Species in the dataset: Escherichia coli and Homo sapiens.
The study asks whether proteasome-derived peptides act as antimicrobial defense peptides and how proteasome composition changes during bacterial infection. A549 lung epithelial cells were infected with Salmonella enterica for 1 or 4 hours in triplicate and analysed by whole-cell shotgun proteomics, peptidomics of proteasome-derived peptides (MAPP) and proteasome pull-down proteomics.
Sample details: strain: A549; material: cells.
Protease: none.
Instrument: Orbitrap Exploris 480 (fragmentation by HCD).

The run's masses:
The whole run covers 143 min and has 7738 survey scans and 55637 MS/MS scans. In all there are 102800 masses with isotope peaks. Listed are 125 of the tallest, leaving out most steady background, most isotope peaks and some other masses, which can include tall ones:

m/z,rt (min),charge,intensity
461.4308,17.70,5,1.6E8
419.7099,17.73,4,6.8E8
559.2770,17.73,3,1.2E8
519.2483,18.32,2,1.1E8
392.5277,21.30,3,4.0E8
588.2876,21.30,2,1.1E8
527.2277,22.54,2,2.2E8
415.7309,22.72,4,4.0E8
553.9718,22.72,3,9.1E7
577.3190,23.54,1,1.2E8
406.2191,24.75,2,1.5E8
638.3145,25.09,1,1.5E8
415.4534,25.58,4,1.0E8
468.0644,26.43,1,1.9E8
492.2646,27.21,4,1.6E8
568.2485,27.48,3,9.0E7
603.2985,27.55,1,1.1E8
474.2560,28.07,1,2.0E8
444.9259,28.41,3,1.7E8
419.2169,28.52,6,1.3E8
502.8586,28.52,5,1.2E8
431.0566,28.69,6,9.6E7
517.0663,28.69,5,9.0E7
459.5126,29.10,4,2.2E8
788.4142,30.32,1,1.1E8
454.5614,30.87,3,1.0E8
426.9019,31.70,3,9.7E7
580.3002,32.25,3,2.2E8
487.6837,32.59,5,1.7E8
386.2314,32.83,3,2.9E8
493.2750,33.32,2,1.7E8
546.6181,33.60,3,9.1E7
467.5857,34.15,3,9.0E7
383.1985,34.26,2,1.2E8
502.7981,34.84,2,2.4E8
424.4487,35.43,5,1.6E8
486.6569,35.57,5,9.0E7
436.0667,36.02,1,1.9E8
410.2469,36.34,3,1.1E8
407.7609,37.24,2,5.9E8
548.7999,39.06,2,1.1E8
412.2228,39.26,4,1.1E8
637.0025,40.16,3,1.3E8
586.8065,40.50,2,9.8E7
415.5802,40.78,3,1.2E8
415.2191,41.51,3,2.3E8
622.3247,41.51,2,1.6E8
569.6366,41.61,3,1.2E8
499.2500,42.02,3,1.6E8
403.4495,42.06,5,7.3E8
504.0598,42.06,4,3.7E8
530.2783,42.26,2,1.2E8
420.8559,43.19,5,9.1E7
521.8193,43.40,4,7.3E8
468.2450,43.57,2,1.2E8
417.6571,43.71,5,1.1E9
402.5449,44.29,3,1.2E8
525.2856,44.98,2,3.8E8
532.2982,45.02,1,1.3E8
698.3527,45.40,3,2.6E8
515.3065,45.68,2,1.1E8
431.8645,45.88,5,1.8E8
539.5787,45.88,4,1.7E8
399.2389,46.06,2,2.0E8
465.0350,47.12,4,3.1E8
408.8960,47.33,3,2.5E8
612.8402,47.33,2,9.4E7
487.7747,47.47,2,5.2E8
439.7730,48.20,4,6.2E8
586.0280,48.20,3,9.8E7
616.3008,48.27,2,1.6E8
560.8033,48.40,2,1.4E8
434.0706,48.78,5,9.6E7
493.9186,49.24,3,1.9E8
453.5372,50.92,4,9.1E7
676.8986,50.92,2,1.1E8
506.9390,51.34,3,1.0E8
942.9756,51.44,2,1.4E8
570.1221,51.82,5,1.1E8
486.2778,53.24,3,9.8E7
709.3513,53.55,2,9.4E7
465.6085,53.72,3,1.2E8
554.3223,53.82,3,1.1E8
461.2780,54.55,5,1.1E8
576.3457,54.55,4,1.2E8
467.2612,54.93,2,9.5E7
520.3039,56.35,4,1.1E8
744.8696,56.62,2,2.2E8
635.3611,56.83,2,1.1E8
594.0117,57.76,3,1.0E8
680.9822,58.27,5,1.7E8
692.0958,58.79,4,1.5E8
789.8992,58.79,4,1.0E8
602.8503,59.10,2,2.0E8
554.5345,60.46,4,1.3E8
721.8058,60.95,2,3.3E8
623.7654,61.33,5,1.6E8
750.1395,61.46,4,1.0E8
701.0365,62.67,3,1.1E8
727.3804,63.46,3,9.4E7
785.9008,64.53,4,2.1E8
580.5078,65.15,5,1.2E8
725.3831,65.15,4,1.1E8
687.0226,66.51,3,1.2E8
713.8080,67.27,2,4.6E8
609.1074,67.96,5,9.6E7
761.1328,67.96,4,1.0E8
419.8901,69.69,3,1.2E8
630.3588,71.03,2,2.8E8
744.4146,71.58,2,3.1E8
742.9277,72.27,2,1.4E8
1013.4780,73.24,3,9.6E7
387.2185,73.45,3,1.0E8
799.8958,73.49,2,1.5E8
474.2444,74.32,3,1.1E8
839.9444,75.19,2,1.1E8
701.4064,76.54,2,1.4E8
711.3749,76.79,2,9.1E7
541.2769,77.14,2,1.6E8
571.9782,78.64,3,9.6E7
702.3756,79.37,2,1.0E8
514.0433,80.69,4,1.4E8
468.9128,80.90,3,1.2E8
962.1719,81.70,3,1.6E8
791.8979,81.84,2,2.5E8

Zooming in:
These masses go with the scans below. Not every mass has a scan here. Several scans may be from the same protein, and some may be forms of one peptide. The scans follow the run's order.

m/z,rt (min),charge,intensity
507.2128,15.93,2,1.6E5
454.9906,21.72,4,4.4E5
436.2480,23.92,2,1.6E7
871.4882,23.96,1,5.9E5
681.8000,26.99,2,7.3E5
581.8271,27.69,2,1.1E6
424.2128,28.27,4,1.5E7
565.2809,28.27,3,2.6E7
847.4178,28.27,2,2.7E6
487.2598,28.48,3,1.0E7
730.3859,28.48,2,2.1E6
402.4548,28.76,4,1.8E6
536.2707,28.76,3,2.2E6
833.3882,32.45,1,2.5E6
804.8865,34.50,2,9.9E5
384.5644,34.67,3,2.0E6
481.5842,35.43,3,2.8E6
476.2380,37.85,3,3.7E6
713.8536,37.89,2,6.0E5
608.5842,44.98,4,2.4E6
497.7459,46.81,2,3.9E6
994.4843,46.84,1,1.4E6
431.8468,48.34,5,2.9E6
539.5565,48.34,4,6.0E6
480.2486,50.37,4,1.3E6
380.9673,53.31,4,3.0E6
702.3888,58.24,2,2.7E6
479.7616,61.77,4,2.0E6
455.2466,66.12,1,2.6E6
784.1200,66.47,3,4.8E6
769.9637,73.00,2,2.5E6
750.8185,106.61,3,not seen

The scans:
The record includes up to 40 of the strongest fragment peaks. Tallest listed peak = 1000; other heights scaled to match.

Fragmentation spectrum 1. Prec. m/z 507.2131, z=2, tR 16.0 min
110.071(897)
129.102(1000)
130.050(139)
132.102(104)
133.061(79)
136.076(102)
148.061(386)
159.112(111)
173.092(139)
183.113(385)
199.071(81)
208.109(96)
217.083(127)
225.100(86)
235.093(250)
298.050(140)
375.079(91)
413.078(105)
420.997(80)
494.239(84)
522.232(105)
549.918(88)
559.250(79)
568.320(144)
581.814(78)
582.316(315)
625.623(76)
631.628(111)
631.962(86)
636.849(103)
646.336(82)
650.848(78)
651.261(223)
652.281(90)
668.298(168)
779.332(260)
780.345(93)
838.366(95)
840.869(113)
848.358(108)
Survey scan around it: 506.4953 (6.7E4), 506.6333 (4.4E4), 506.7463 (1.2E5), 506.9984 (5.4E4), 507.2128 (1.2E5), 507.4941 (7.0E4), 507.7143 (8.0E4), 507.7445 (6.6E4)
Best candidate: (-17.03)-QVSSHEQSE [probable, 85%]; else anything else [unlikely, 15%]
Fragment annotation: 110.071: imm. H; 130.050: y1-H2O; 148.061: y1; 183.113: a2; 217.083: y2-H2O; 225.100: internal-SH; 235.093: y2; 494.239: a5; 522.232: b5; 779.332: b7; 848.358: b8-H2O

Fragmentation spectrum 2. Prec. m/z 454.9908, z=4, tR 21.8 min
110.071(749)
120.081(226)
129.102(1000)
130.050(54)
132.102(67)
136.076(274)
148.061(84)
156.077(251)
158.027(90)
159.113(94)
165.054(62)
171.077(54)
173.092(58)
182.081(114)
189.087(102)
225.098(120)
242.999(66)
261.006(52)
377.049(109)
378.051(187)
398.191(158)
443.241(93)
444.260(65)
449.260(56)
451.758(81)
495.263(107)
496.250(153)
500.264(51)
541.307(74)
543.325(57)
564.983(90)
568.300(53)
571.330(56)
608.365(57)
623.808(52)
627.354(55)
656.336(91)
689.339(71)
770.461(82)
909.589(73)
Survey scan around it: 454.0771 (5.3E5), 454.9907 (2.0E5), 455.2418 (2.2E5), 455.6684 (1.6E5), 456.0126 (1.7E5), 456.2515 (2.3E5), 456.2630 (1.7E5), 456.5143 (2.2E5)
Best candidate: SRQAKAADVRSQVTHY [probable, 90%]
Fragment annotation: 110.071: imm. H; 136.076: imm. Y; 182.081: y1; 443.241: b4; 495.263: y8^2+; 571.330: b5; 623.808: y11^2+

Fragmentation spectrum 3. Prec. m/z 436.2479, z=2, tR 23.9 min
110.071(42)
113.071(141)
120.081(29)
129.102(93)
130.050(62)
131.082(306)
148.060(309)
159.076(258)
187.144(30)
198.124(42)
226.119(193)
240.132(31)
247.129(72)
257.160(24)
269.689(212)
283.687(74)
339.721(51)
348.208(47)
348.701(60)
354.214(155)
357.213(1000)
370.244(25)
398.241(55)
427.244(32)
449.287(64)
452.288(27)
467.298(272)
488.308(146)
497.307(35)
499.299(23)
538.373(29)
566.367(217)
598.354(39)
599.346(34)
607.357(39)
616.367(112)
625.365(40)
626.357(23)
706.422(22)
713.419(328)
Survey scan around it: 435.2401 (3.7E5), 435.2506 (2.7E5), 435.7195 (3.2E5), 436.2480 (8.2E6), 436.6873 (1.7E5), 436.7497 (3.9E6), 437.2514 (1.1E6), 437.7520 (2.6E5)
Best candidate: GTPQKLVE [probable, 90%]
Fragment annotation: 130.050: y1-H2O; 131.082: a2; 148.060: y1; 159.076: b2; 198.124: internal-PQ-CO; 226.119: internal-PQ; 247.129: y2; 257.160: internal-QK; 348.208: y6-H2O^2+; 348.701: y6-NH3^2+; 354.214: internal-PQK; 357.213: y6^2+; 370.244: internal-QKL; 427.244: precursor-H2O^2+; 467.298: internal-PQKL; 488.308: y4; 566.367: internal-PQKLV; 598.354: y5-H2O; 599.346: y5-NH3; 607.357: b6-H2O; 616.367: y5; 625.365: b6; 706.422: b7-H2O; 713.419: y6

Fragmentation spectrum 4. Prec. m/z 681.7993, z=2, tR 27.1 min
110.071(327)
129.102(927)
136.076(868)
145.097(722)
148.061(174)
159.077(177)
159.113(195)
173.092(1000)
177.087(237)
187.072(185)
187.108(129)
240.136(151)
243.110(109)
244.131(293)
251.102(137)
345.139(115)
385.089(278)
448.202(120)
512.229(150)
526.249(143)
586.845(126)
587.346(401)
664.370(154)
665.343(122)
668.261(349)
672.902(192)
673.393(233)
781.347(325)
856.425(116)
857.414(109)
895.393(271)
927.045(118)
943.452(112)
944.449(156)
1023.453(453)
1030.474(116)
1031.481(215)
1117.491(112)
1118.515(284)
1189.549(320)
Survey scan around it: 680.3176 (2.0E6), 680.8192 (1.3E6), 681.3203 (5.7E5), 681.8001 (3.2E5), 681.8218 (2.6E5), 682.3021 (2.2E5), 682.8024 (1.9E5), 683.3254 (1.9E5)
Best candidate: AGHESGELNQYSA [probable, 90%]
Fragment annotation: 110.071: imm. H; 136.076: imm. Y; 159.077: y2-H2O; 177.087: y2; 448.202: b9^2+; 512.229: b10^2+; 668.261: b7; 781.347: b8; 895.393: b9; 1023.453: b10

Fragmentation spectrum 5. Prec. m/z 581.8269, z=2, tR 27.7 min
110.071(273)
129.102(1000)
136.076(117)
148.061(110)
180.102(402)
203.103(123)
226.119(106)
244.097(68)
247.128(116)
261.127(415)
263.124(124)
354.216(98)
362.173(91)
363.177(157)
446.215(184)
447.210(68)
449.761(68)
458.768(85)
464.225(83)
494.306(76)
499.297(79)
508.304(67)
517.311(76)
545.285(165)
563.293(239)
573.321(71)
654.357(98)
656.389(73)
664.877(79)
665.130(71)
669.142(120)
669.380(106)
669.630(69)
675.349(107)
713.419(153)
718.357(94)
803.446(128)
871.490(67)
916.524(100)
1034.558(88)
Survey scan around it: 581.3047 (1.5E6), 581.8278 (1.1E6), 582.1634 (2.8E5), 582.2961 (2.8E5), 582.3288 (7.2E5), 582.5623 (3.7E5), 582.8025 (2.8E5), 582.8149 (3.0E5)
Against scan 3, this peptide measures about 291.16 Da heavier. Recurring here: that scan's y1, y2 and y6. Shifted by that mass: that scan's b6 to 916.524 (b8 here).
Best candidate: KYGTPQKLVE [confident, 99%]
Fragment annotation: 136.076: imm. Y; 148.061: y1; 247.128: y2; 354.216: internal-PQK; 449.761: b8-H2O^2+; 458.768: b8^2+; 499.297: b9-H2O^2+; 508.304: b9^2+; 573.321: precursor-NH3^2+; 675.349: b6; 713.419: y6; 803.446: b7; 871.490: y8; 916.524: b8; 1034.558: y9

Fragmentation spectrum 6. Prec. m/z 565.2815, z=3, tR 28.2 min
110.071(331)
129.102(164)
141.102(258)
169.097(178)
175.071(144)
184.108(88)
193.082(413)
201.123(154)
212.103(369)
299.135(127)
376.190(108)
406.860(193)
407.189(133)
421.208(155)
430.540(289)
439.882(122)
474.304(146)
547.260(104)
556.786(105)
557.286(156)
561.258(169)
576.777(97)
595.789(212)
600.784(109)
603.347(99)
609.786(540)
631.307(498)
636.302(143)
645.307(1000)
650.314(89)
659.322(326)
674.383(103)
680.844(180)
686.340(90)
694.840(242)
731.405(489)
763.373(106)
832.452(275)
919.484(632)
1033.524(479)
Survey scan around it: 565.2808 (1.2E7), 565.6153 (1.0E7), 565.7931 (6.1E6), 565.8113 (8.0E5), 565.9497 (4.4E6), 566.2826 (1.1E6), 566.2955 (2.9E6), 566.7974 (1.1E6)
Best candidate: APGTKHETWSGHVISS [probable, 90%]
Fragment annotation: 110.071: imm. H; 141.102: a2; 169.097: b2; 175.071: y2-H2O; 193.082: y2; 576.777: b11^2+; 636.302: b12-H2O^2+; 645.307: b12^2+; 686.340: y7; 694.840: b13^2+; 763.373: y14^2+

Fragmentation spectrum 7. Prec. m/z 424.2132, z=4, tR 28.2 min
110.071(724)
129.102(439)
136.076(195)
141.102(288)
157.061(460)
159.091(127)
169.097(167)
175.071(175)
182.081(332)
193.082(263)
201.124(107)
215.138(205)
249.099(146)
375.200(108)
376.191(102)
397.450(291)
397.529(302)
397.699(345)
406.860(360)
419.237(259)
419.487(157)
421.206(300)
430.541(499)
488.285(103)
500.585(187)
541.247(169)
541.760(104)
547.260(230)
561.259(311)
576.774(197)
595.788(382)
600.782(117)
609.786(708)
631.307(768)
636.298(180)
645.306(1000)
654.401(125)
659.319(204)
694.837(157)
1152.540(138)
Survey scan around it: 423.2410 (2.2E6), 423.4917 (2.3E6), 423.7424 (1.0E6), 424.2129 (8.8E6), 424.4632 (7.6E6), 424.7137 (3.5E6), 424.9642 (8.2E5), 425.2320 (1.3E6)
Same neutral mass as scan 6, in a different charge state and at about the same time. The peaks in common include that scan's b2, b11^2+, b12^2+, b13^2+ and y2.
Best candidate: APGTKHETWSGHVISS [probable, 90%]
Fragment annotation: 110.071: imm. H; 141.102: a2; 159.091: imm. W; 169.097: b2; 175.071: y2-H2O; 193.082: y2; 430.541: b12^3+; 576.774: b11^2+; 636.298: b12-H2O^2+; 645.306: b12^2+; 694.837: b13^2+; 1152.540: b11

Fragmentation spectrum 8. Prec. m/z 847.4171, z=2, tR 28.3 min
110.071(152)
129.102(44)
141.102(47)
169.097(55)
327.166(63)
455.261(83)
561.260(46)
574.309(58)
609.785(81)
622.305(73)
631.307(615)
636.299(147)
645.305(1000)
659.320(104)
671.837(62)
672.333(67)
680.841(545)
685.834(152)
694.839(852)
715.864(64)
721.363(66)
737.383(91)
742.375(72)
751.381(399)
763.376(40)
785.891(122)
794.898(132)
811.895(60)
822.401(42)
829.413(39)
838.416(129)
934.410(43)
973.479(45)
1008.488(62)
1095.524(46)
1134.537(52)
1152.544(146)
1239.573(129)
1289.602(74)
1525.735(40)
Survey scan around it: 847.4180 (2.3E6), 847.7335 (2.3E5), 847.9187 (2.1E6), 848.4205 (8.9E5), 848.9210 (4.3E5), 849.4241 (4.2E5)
Same neutral mass as scan 6, at another charge and at about the same time. The peaks in common include that scan's b2, b12^2+, b13^2+ and y14^2+.
Best candidate: APGTKHETWSGHVISS [confident, 99%]
Fragment annotation: 110.071: imm. H; 141.102: a2; 169.097: b2; 327.166: b4; 455.261: b5; 574.309: b6-H2O; 636.299: b12-H2O^2+; 645.305: b12^2+; 685.834: b13-H2O^2+; 694.839: b13^2+; 721.363: b7; 742.375: b14-H2O^2+; 751.381: b14^2+; 763.376: y14^2+; 785.891: b15-H2O^2+; 794.898: b15^2+; 811.895: y15^2+; 838.416: precursor-H2O^2+; 973.479: y9; 1008.488: b9; 1095.524: b10; 1134.537: b11-H2O; 1152.544: b11; 1239.573: y11; 1289.602: b12; 1525.735: y14

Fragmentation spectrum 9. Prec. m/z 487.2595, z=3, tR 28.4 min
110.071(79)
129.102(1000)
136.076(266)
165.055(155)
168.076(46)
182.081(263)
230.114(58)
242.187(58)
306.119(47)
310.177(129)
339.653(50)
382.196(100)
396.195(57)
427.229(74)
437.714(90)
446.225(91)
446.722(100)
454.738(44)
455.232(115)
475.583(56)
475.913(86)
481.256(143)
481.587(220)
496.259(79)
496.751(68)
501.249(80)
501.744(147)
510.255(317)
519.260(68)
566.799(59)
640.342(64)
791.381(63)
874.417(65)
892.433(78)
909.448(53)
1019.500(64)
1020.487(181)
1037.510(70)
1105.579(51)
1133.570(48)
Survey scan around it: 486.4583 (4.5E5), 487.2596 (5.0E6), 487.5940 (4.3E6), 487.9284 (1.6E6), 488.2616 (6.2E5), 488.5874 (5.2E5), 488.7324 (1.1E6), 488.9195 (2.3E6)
Best candidate: QGHERSITQIKY [probable, 90%]
Fragment annotation: 110.071: imm. H; 136.076: imm. Y; 168.076: b2-H2O; 182.081: y1; 230.114: internal-TQ; 242.187: internal-IK; 306.119: b3-NH3; 310.177: y2; 339.653: b6-NH3^2+; 396.195: b7-NH3^2+; 446.225: b8-H2O^2+; 446.722: b8-NH3^2+; 455.232: b8^2+; 481.256: precursor-H2O^3+; 481.587: precursor-NH3^3+; 510.255: b9-H2O^2+; 519.260: b9^2+; 566.799: b10-H2O^2+; 791.381: b7-NH3; 892.433: b8-NH3; 909.448: b8; 1019.500: b9-H2O; 1020.487: b9-NH3; 1037.510: b9; 1133.570: b10-NH3

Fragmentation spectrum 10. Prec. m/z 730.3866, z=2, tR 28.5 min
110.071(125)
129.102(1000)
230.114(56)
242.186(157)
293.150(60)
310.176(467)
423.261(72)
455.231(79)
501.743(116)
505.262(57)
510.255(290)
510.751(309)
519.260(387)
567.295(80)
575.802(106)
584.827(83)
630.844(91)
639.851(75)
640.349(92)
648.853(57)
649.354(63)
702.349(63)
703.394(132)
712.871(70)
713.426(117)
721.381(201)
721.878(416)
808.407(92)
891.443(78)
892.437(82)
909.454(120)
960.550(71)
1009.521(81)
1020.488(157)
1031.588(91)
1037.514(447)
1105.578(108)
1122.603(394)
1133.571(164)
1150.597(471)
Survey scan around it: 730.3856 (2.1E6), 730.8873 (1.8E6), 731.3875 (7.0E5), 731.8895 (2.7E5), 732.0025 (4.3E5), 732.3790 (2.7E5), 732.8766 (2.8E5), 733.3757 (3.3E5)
The same neutral mass as scan 9, in a different charge state and at about the same time. Shared peaks include that scan's b8, b8^2+, b9, b9^2+ and y2.
Best candidate: QGHERSITQIKY [probable, 90%]
Fragment annotation: 110.071: imm. H; 230.114: internal-TQ; 242.186: internal-IK; 293.150: y2-NH3; 310.176: y2; 423.261: y3; 455.231: b8^2+; 510.255: b9-H2O^2+; 510.751: b9-NH3^2+; 519.260: b9^2+; 567.295: b10-NH3^2+; 575.802: b10^2+; 630.844: b11-H2O^2+; 639.851: b11^2+; 640.349: b11^2+ isotope; 721.381: precursor-H2O^2+; 721.878: precursor-NH3^2+; 808.407: b7; 891.443: b8-H2O; 909.454: b8; 1009.521: a9; 1020.488: b9-NH3; 1037.514: b9; 1122.603: a10; 1133.571: b10-NH3; 1150.597: b10

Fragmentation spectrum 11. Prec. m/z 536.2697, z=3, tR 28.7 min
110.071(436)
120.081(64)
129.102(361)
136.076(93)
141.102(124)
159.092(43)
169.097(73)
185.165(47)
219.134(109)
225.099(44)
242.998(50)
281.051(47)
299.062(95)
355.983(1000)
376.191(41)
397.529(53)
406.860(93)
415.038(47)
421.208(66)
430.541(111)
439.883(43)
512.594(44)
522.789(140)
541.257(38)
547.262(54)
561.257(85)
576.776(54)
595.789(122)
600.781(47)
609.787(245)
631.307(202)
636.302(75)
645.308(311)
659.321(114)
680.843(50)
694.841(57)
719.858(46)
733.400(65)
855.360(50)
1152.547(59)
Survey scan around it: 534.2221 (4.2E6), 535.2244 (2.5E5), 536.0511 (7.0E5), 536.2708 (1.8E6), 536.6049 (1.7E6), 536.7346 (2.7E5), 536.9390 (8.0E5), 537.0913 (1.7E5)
Against scan 8, this peptide measures about 87.03 Da lighter. Recurring here: scan 8's b2, b11, b12^2+ and b13^2+. Moved by the same mass, divided by the ion's charge: scan 8's y14^2+ to 719.858 (y13^2+ here).
Best candidate: APGTKHETWSGHVIS [probable, 90%]
Fragment annotation: 110.071: imm. H; 141.102: a2; 159.092: imm. W; 169.097: b2; 219.134: y2; 512.594: y14^3+; 576.776: b11^2+; 636.302: b12-H2O^2+; 645.308: b12^2+; 694.841: b13^2+; 719.858: y13^2+; 1152.547: b11

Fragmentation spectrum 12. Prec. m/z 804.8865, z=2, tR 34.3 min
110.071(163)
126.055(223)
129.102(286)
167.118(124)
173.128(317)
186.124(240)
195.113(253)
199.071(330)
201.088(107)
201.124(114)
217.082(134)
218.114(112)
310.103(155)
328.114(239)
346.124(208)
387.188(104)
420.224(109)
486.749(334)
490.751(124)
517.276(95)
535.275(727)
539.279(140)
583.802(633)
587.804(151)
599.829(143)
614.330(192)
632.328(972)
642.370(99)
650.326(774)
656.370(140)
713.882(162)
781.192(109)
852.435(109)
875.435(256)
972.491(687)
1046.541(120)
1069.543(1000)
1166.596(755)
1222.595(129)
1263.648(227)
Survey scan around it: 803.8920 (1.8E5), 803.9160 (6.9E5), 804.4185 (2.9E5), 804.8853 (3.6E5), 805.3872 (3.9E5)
Best candidate: (+42.01)-SSEPPPPPQPPTHQA [confident, 99%]
Fragment annotation: 110.071: imm. H; 167.118: internal-PP-CO; 195.113: internal-PP; 199.071: b2-H2O; 201.088: y2-NH3; 217.082: b2; 218.114: y2; 328.114: b3-H2O; 346.124: b3; 420.224: internal-PPPQ; 486.749: y9^2+; 517.276: internal-PPPPQ; 535.275: y10^2+; 583.802: y11^2+; 614.330: internal-PPPPPQ; 632.328: y12^2+; 650.326: y6; 875.435: y8; 972.491: y9; 1069.543: y10; 1166.596: y11; 1263.648: y12

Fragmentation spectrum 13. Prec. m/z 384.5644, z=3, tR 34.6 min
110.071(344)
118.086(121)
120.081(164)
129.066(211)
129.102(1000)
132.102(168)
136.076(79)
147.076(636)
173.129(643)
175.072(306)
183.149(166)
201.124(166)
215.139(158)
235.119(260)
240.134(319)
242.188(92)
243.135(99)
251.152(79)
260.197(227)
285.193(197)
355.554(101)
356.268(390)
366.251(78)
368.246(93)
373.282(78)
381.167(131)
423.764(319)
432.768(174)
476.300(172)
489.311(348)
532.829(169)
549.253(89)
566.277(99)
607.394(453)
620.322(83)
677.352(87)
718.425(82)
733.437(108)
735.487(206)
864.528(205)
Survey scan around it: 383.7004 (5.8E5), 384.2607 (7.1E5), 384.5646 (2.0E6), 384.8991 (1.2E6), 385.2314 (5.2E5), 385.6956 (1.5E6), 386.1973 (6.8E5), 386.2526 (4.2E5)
Best candidate: SSLEKPHLKL [confident, 99%]
Fragment annotation: 110.071: imm. H; 132.102: y1; 147.076: a2; 173.129: internal-SL-CO; 175.072: b2; 201.124: internal-SL; 215.139: internal-LE-CO; 235.119: internal-PH; 242.188: y2-H2O; 243.135: internal-LE; 251.152: internal-HL; 260.197: y2; 355.554: y9^3+; 368.246: y6^2+; 373.282: y3; 423.764: y7-H2O^2+; 432.768: y7^2+; 476.300: internal-KPHL; 489.311: y8^2+; 532.829: y9^2+; 607.394: y5; 735.487: y6; 864.528: y7

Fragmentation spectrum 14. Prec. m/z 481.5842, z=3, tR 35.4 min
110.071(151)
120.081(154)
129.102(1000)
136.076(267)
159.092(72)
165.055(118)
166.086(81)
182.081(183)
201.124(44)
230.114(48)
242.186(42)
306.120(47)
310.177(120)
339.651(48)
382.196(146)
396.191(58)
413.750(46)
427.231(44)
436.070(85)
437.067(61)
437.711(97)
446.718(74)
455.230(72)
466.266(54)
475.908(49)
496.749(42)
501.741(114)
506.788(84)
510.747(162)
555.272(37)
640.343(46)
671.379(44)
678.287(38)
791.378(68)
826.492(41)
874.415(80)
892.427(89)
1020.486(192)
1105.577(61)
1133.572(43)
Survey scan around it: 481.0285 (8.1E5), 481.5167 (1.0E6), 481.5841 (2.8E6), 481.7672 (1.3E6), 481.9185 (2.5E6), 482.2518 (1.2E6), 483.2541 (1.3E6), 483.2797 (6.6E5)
Against scan 9, the neutral mass is about 17.03 Da lighter. Recurring here: scan 9's y1 and y2. Moved by the same mass, divided by the ion's charge: that scan's b8 to 892.427, b8^2+ to 446.718, b9 to 1020.486, b9^2+ to 510.747.
Best candidate: (-17.03)-QGHERSITQIKY [confident, 99%]
Fragment annotation: 110.071: imm. H; 136.076: imm. Y; 182.081: y1; 201.124: internal-SI; 230.114: internal-TQ; 242.186: internal-IK; 306.120: b3; 310.177: y2; 339.651: b6^2+; 396.191: b7^2+; 437.711: b8-H2O^2+; 446.718: b8^2+; 475.908: precursor-NH3^3+; 501.741: b9-H2O^2+; 510.747: b9^2+; 791.378: b7; 874.415: b8-H2O; 892.427: b8; 1020.486: b9; 1105.577: a10; 1133.572: b10

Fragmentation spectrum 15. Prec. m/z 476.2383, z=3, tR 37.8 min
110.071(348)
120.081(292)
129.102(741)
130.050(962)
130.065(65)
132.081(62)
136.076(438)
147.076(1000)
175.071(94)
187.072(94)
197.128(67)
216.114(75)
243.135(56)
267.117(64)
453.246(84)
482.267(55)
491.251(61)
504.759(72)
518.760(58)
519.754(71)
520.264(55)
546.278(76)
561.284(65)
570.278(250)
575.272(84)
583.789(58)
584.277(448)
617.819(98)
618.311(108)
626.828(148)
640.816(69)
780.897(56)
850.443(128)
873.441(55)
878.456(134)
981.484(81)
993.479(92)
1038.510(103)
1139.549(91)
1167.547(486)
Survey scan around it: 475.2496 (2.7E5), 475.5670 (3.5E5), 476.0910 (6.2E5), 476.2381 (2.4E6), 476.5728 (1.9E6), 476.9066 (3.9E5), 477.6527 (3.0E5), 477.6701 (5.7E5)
Best candidate: SSDKRLYMGEIQ [confident, 99%]
Fragment annotation: 130.050: y1-NH3; 136.076: imm. Y; 147.076: y1; 175.071: b2; 187.072: internal-GE; 243.135: y2-NH3; 519.754: b9^2+; 575.272: b10-H2O^2+; 584.277: b10^2+; 617.819: y10-H2O^2+; 618.311: y10-NH3^2+; 626.828: y10^2+; 640.816: b11^2+; 850.443: b7; 981.484: b8; 1038.510: b9; 1139.549: a10; 1167.547: b10

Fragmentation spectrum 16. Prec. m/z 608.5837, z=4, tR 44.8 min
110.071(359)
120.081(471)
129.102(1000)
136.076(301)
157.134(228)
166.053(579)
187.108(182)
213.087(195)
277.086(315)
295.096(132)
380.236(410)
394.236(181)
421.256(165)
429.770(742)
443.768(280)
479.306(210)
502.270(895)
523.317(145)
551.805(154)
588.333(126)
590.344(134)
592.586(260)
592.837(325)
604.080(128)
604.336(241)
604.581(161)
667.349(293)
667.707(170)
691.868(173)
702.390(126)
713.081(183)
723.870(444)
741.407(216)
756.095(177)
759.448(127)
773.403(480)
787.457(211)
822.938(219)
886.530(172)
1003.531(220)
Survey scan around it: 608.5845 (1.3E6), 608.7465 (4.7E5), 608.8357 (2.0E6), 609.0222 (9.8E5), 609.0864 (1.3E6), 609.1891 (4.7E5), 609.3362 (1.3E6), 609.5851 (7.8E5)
Best candidate: no reliable match

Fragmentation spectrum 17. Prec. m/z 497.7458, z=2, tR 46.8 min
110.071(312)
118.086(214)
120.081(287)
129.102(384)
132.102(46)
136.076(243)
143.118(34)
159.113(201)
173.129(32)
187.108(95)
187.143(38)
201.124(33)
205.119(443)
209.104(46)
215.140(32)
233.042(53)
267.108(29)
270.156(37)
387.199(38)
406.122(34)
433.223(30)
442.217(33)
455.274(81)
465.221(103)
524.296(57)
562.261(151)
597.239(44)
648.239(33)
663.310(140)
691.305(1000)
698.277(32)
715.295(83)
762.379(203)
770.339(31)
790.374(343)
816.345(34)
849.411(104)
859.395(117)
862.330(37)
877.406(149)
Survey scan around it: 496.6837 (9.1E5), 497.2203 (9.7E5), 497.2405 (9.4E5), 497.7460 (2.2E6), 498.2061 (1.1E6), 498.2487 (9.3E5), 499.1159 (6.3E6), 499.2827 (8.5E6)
Best candidate: (+42.01)-ARYEEVSV [confident, 99%]
Fragment annotation: 118.086: y1; 136.076: imm. Y; 187.108: y2-H2O; 205.119: y2; 270.156: b2; 433.223: b3; 562.261: b4; 663.310: a5; 691.305: b5; 762.379: a6; 790.374: b6; 849.411: a7; 859.395: b7-H2O; 877.406: b7

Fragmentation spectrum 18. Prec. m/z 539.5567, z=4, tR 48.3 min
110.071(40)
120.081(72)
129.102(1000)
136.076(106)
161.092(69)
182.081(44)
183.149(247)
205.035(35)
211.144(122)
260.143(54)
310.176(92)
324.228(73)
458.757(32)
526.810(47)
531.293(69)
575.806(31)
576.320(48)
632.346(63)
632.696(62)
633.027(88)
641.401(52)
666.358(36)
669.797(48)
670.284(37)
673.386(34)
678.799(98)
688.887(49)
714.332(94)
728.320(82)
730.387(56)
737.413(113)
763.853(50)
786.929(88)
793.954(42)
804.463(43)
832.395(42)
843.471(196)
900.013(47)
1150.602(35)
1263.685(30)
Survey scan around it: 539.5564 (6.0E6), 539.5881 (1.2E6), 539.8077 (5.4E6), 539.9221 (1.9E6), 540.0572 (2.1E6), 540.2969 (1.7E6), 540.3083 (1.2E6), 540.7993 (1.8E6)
Best candidate: MKPILLQGHERSITQIKY [probable, 90%]
Fragment annotation: 110.071: imm. H; 136.076: imm. Y; 182.081: y1; 260.143: b2; 310.176: y2; 324.228: internal-PIL; 632.696: y16^3+; 633.027: y16^3+ isotope; 666.358: y11^2+; 730.387: y12^2+; 786.929: y13^2+; 843.471: y14^2+; 900.013: y15^2+

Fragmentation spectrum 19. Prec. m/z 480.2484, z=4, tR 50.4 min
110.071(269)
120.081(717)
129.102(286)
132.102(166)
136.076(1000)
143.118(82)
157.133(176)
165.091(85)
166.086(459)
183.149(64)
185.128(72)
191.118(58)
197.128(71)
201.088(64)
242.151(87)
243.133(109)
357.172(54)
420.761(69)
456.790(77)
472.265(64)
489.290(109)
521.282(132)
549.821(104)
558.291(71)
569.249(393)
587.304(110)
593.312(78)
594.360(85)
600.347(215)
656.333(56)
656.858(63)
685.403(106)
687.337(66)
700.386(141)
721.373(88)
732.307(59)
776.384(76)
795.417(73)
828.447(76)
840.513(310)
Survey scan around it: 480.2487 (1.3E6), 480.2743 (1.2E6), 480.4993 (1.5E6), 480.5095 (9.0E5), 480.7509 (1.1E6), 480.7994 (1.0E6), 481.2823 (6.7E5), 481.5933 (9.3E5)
Best candidate: HRAVEQHNGKTIFAYF [probable, 90%]
Fragment annotation: 110.071: imm. H; 120.081: imm. F; 136.076: imm. Y; 166.086: y1; 593.312: b5; 721.373: b6; 795.417: b14^2+

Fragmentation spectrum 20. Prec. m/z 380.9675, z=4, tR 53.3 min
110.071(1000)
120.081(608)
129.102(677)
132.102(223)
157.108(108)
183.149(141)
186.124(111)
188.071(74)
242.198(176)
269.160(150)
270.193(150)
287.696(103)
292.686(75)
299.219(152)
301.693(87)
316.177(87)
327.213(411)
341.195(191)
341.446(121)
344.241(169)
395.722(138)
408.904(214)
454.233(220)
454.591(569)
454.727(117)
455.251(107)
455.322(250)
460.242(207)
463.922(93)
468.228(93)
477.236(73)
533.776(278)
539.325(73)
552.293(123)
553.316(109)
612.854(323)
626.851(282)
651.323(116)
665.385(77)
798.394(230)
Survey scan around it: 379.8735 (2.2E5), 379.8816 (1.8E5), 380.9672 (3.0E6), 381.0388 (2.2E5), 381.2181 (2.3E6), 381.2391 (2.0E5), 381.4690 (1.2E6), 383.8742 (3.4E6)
Best candidate: RIGKFEARFFHL [confident, 99%]
Fragment annotation: 110.071: imm. H; 120.081: imm. F; 132.102: y1; 186.124: internal-GK; 242.198: a2; 269.160: y2; 270.193: b2; 292.686: b5-H2O^2+; 299.219: a3; 301.693: b5^2+; 327.213: b3; 395.722: y6^2+; 460.242: y7^2+; 463.922: b11^3+; 533.776: y8^2+; 553.316: b9^2+; 626.851: b10^2+

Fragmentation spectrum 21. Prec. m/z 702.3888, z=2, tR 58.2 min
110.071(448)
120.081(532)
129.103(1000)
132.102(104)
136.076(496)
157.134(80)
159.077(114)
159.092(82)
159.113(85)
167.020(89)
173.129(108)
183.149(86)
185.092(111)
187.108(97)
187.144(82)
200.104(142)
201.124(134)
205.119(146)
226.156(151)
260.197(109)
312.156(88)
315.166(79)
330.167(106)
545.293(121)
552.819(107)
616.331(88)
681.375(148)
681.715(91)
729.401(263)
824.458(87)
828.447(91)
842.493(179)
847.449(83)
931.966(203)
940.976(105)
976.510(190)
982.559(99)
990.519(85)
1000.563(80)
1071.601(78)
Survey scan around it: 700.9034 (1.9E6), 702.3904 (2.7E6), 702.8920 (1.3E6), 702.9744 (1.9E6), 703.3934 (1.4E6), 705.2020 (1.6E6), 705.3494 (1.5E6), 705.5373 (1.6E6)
Best candidate: SGTIKEILGTAQSV [probable, 90%]
Fragment annotation: 187.108: y2-H2O; 205.119: y2; 315.166: y3-H2O; 616.331: b6; 729.401: b7; 842.493: b8; 982.559: b10-H2O; 1000.563: b10; 1071.601: b11

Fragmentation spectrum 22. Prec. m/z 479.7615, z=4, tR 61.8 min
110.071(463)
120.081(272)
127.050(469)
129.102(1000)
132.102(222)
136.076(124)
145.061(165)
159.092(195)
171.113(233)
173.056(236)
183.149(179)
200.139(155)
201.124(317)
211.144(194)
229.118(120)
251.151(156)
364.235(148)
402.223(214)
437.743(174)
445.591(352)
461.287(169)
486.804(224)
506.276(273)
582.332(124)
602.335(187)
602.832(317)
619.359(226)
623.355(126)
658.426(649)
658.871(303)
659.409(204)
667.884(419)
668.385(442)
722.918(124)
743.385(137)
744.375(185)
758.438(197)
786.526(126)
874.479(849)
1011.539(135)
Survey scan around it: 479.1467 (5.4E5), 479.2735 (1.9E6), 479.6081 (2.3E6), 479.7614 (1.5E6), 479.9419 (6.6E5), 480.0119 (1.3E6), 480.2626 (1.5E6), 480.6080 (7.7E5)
Best candidate: GDDIAKATGDWKGLRITV [probable, 90%]
Fragment annotation: 145.061: a2; 159.092: imm. W; 173.056: b2; 201.124: y2-H2O; 486.804: y8^2+; 623.355: y11^2+; 658.426: y6; 658.871: y12^2+; 722.918: y13^2+; 758.438: y14^2+; 786.526: y7

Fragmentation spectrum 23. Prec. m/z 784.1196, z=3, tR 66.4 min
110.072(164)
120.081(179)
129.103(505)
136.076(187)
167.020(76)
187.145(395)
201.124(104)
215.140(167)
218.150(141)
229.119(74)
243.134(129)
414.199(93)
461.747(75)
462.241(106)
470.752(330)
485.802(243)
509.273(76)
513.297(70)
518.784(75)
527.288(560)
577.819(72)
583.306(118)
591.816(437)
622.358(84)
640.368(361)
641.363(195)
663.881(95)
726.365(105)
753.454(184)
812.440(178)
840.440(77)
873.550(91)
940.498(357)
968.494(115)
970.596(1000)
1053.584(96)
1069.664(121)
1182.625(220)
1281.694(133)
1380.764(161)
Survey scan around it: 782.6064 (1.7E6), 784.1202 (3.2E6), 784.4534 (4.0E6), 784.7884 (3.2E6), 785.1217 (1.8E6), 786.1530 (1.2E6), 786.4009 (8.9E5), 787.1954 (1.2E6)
Best candidate: TIQNRQAQIEVVPSASALIIKA [probable, 90%]
Fragment annotation: 187.145: a2; 201.124: y2-NH3; 215.140: b2; 218.150: y2; 229.119: internal-EV; 243.134: internal-IE; 414.199: internal-PSASA; 461.747: b8-H2O^2+; 462.241: b8-NH3^2+; 470.752: b8^2+; 485.802: y10^2+; 518.784: b9-NH3^2+; 527.288: internal-PSASAL; 583.306: b10-NH3^2+; 591.816: b10^2+; 812.440: b7; 873.550: y9; 940.498: b8; 970.596: y10; 1053.584: b9; 1069.664: y11; 1182.625: b10; 1281.694: b11; 1380.764: b12

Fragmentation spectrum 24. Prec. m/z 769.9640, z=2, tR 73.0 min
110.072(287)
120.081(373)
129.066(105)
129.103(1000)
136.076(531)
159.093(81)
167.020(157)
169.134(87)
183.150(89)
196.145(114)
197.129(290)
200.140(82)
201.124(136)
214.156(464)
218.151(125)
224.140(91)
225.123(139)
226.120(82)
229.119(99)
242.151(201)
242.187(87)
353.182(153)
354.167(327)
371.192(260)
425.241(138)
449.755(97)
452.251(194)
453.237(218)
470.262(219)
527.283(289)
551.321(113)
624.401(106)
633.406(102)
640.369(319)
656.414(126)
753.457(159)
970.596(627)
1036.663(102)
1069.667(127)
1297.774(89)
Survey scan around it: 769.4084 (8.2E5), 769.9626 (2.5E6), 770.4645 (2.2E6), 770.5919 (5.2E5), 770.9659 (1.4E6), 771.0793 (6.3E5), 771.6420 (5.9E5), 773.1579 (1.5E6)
Relative to scan 23, the neutral mass is about 811.42 Da lighter. Recurring here: scan 23's y2, y10 and y11. Shifted by that mass: that scan's b10 to 371.192 (b3 here), b11 to 470.262 (b4 here).
Best candidate: QIEVVPSASALIIKA [probable, 90%]
Fragment annotation: 169.134: internal-VP-CO; 197.129: internal-VP; 200.140: y2-H2O; 201.124: y2-NH3; 214.156: a2; 218.151: y2; 224.140: b2-H2O; 225.123: b2-NH3; 229.119: internal-EV; 242.151: b2; 242.187: internal-IK; 353.182: b3-H2O; 354.167: b3-NH3; 371.192: b3; 425.241: internal-EVVP; 452.251: b4-H2O; 453.237: b4-NH3; 470.262: b4; 527.283: internal-PSASAL; 551.321: b5-H2O; 970.596: y10; 1069.667: y11; 1297.774: y13

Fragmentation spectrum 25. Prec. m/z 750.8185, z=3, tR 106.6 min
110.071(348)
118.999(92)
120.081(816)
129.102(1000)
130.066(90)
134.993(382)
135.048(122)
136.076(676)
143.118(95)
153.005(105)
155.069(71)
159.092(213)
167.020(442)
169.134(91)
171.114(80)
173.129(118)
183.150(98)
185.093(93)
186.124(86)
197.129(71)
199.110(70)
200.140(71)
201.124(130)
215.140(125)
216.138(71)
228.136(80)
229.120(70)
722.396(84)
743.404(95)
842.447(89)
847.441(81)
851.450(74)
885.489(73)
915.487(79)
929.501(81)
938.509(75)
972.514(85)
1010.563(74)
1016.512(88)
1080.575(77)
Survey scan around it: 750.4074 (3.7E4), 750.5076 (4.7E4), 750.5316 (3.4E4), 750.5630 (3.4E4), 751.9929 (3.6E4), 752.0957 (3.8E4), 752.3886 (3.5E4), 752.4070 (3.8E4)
Best candidate: no reliable match

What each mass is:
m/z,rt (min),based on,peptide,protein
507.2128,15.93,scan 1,(-17.03)-QVSSHEQSE,"FLG, a contaminant"
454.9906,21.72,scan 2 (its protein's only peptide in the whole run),SRQAKAADVRSQVTHY,BCAR1 (rests on one peptide)
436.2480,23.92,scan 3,GTPQKLVE,TXNDC17
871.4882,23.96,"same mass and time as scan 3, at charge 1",GTPQKLVE,TXNDC17
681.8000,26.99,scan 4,AGHESGELNQYSA,EIF3I
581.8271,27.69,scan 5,KYGTPQKLVE,TXNDC17
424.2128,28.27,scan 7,APGTKHETWSGHVISS,CARHSP1
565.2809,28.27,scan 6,APGTKHETWSGHVISS,CARHSP1
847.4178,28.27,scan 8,APGTKHETWSGHVISS,CARHSP1
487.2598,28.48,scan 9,QGHERSITQIKY,EIF3I
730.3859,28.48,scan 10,QGHERSITQIKY,EIF3I
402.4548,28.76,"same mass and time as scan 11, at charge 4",APGTKHETWSGHVIS,CARHSP1
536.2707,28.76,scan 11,APGTKHETWSGHVIS,CARHSP1
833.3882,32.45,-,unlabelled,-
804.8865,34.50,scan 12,(+42.01)-SSEPPPPPQPPTHQA,CARHSP1
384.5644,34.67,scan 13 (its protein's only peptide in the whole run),SSLEKPHLKL,ULK3 (rests on one peptide)
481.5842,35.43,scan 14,(-17.03)-QGHERSITQIKY,EIF3I
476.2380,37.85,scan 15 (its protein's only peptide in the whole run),SSDKRLYMGEIQ,SNRNP40 (rests on one peptide)
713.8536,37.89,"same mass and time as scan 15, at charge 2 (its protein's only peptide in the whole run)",SSDKRLYMGEIQ,SNRNP40 (rests on one peptide)
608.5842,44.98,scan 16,unlabelled,-
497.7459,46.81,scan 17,(+42.01)-ARYEEVSV,TXNDC17
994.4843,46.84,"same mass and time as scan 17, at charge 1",(+42.01)-ARYEEVSV,TXNDC17
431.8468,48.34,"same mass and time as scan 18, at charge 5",MKPILLQGHERSITQIKY,EIF3I
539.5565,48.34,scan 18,MKPILLQGHERSITQIKY,EIF3I
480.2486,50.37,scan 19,HRAVEQHNGKTIFAYF,TXNDC17
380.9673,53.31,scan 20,RIGKFEARFFHL,EIF3I
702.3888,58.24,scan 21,SGTIKEILGTAQSV,RPL12
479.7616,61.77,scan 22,GDDIAKATGDWKGLRITV,RPL12
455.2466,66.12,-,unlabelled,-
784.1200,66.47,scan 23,TIQNRQAQIEVVPSASALIIKA,RPL12
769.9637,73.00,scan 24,QIEVVPSASALIIKA,RPL12
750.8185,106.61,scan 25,unlabelled,-

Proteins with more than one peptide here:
- Scans 3, 5, 17 and 19: 4 peptides of Thioredoxin domain-containing protein 17 (TXNDC17, Q9BRA2). These scans cover residues 2-9, 16-31 and 98-107 of its 123 residues.
- Scans 4, 9, 10, 14, 18 and 20: 4 peptides of Eukaryotic translation initiation factor 3 subunit I (EIF3I, Q13347). These scans cover residues 1-18, 163-175 and 261-272 of its 325 residues.
- Scans 6, 7, 8, 11 and 12: 3 peptides of Calcium-regulated heat-stable protein 1 (CARHSP1, Q9Y2V2). These scans cover residues 2-16 and 132-147 of its 147 residues.
- Scans 21, 22, 23 and 24: 4 peptides of Large ribosomal subunit protein uL11 (RPL12, P30050). These scans cover residues 43-60, 63-84 and 126-139 of its 165 residues.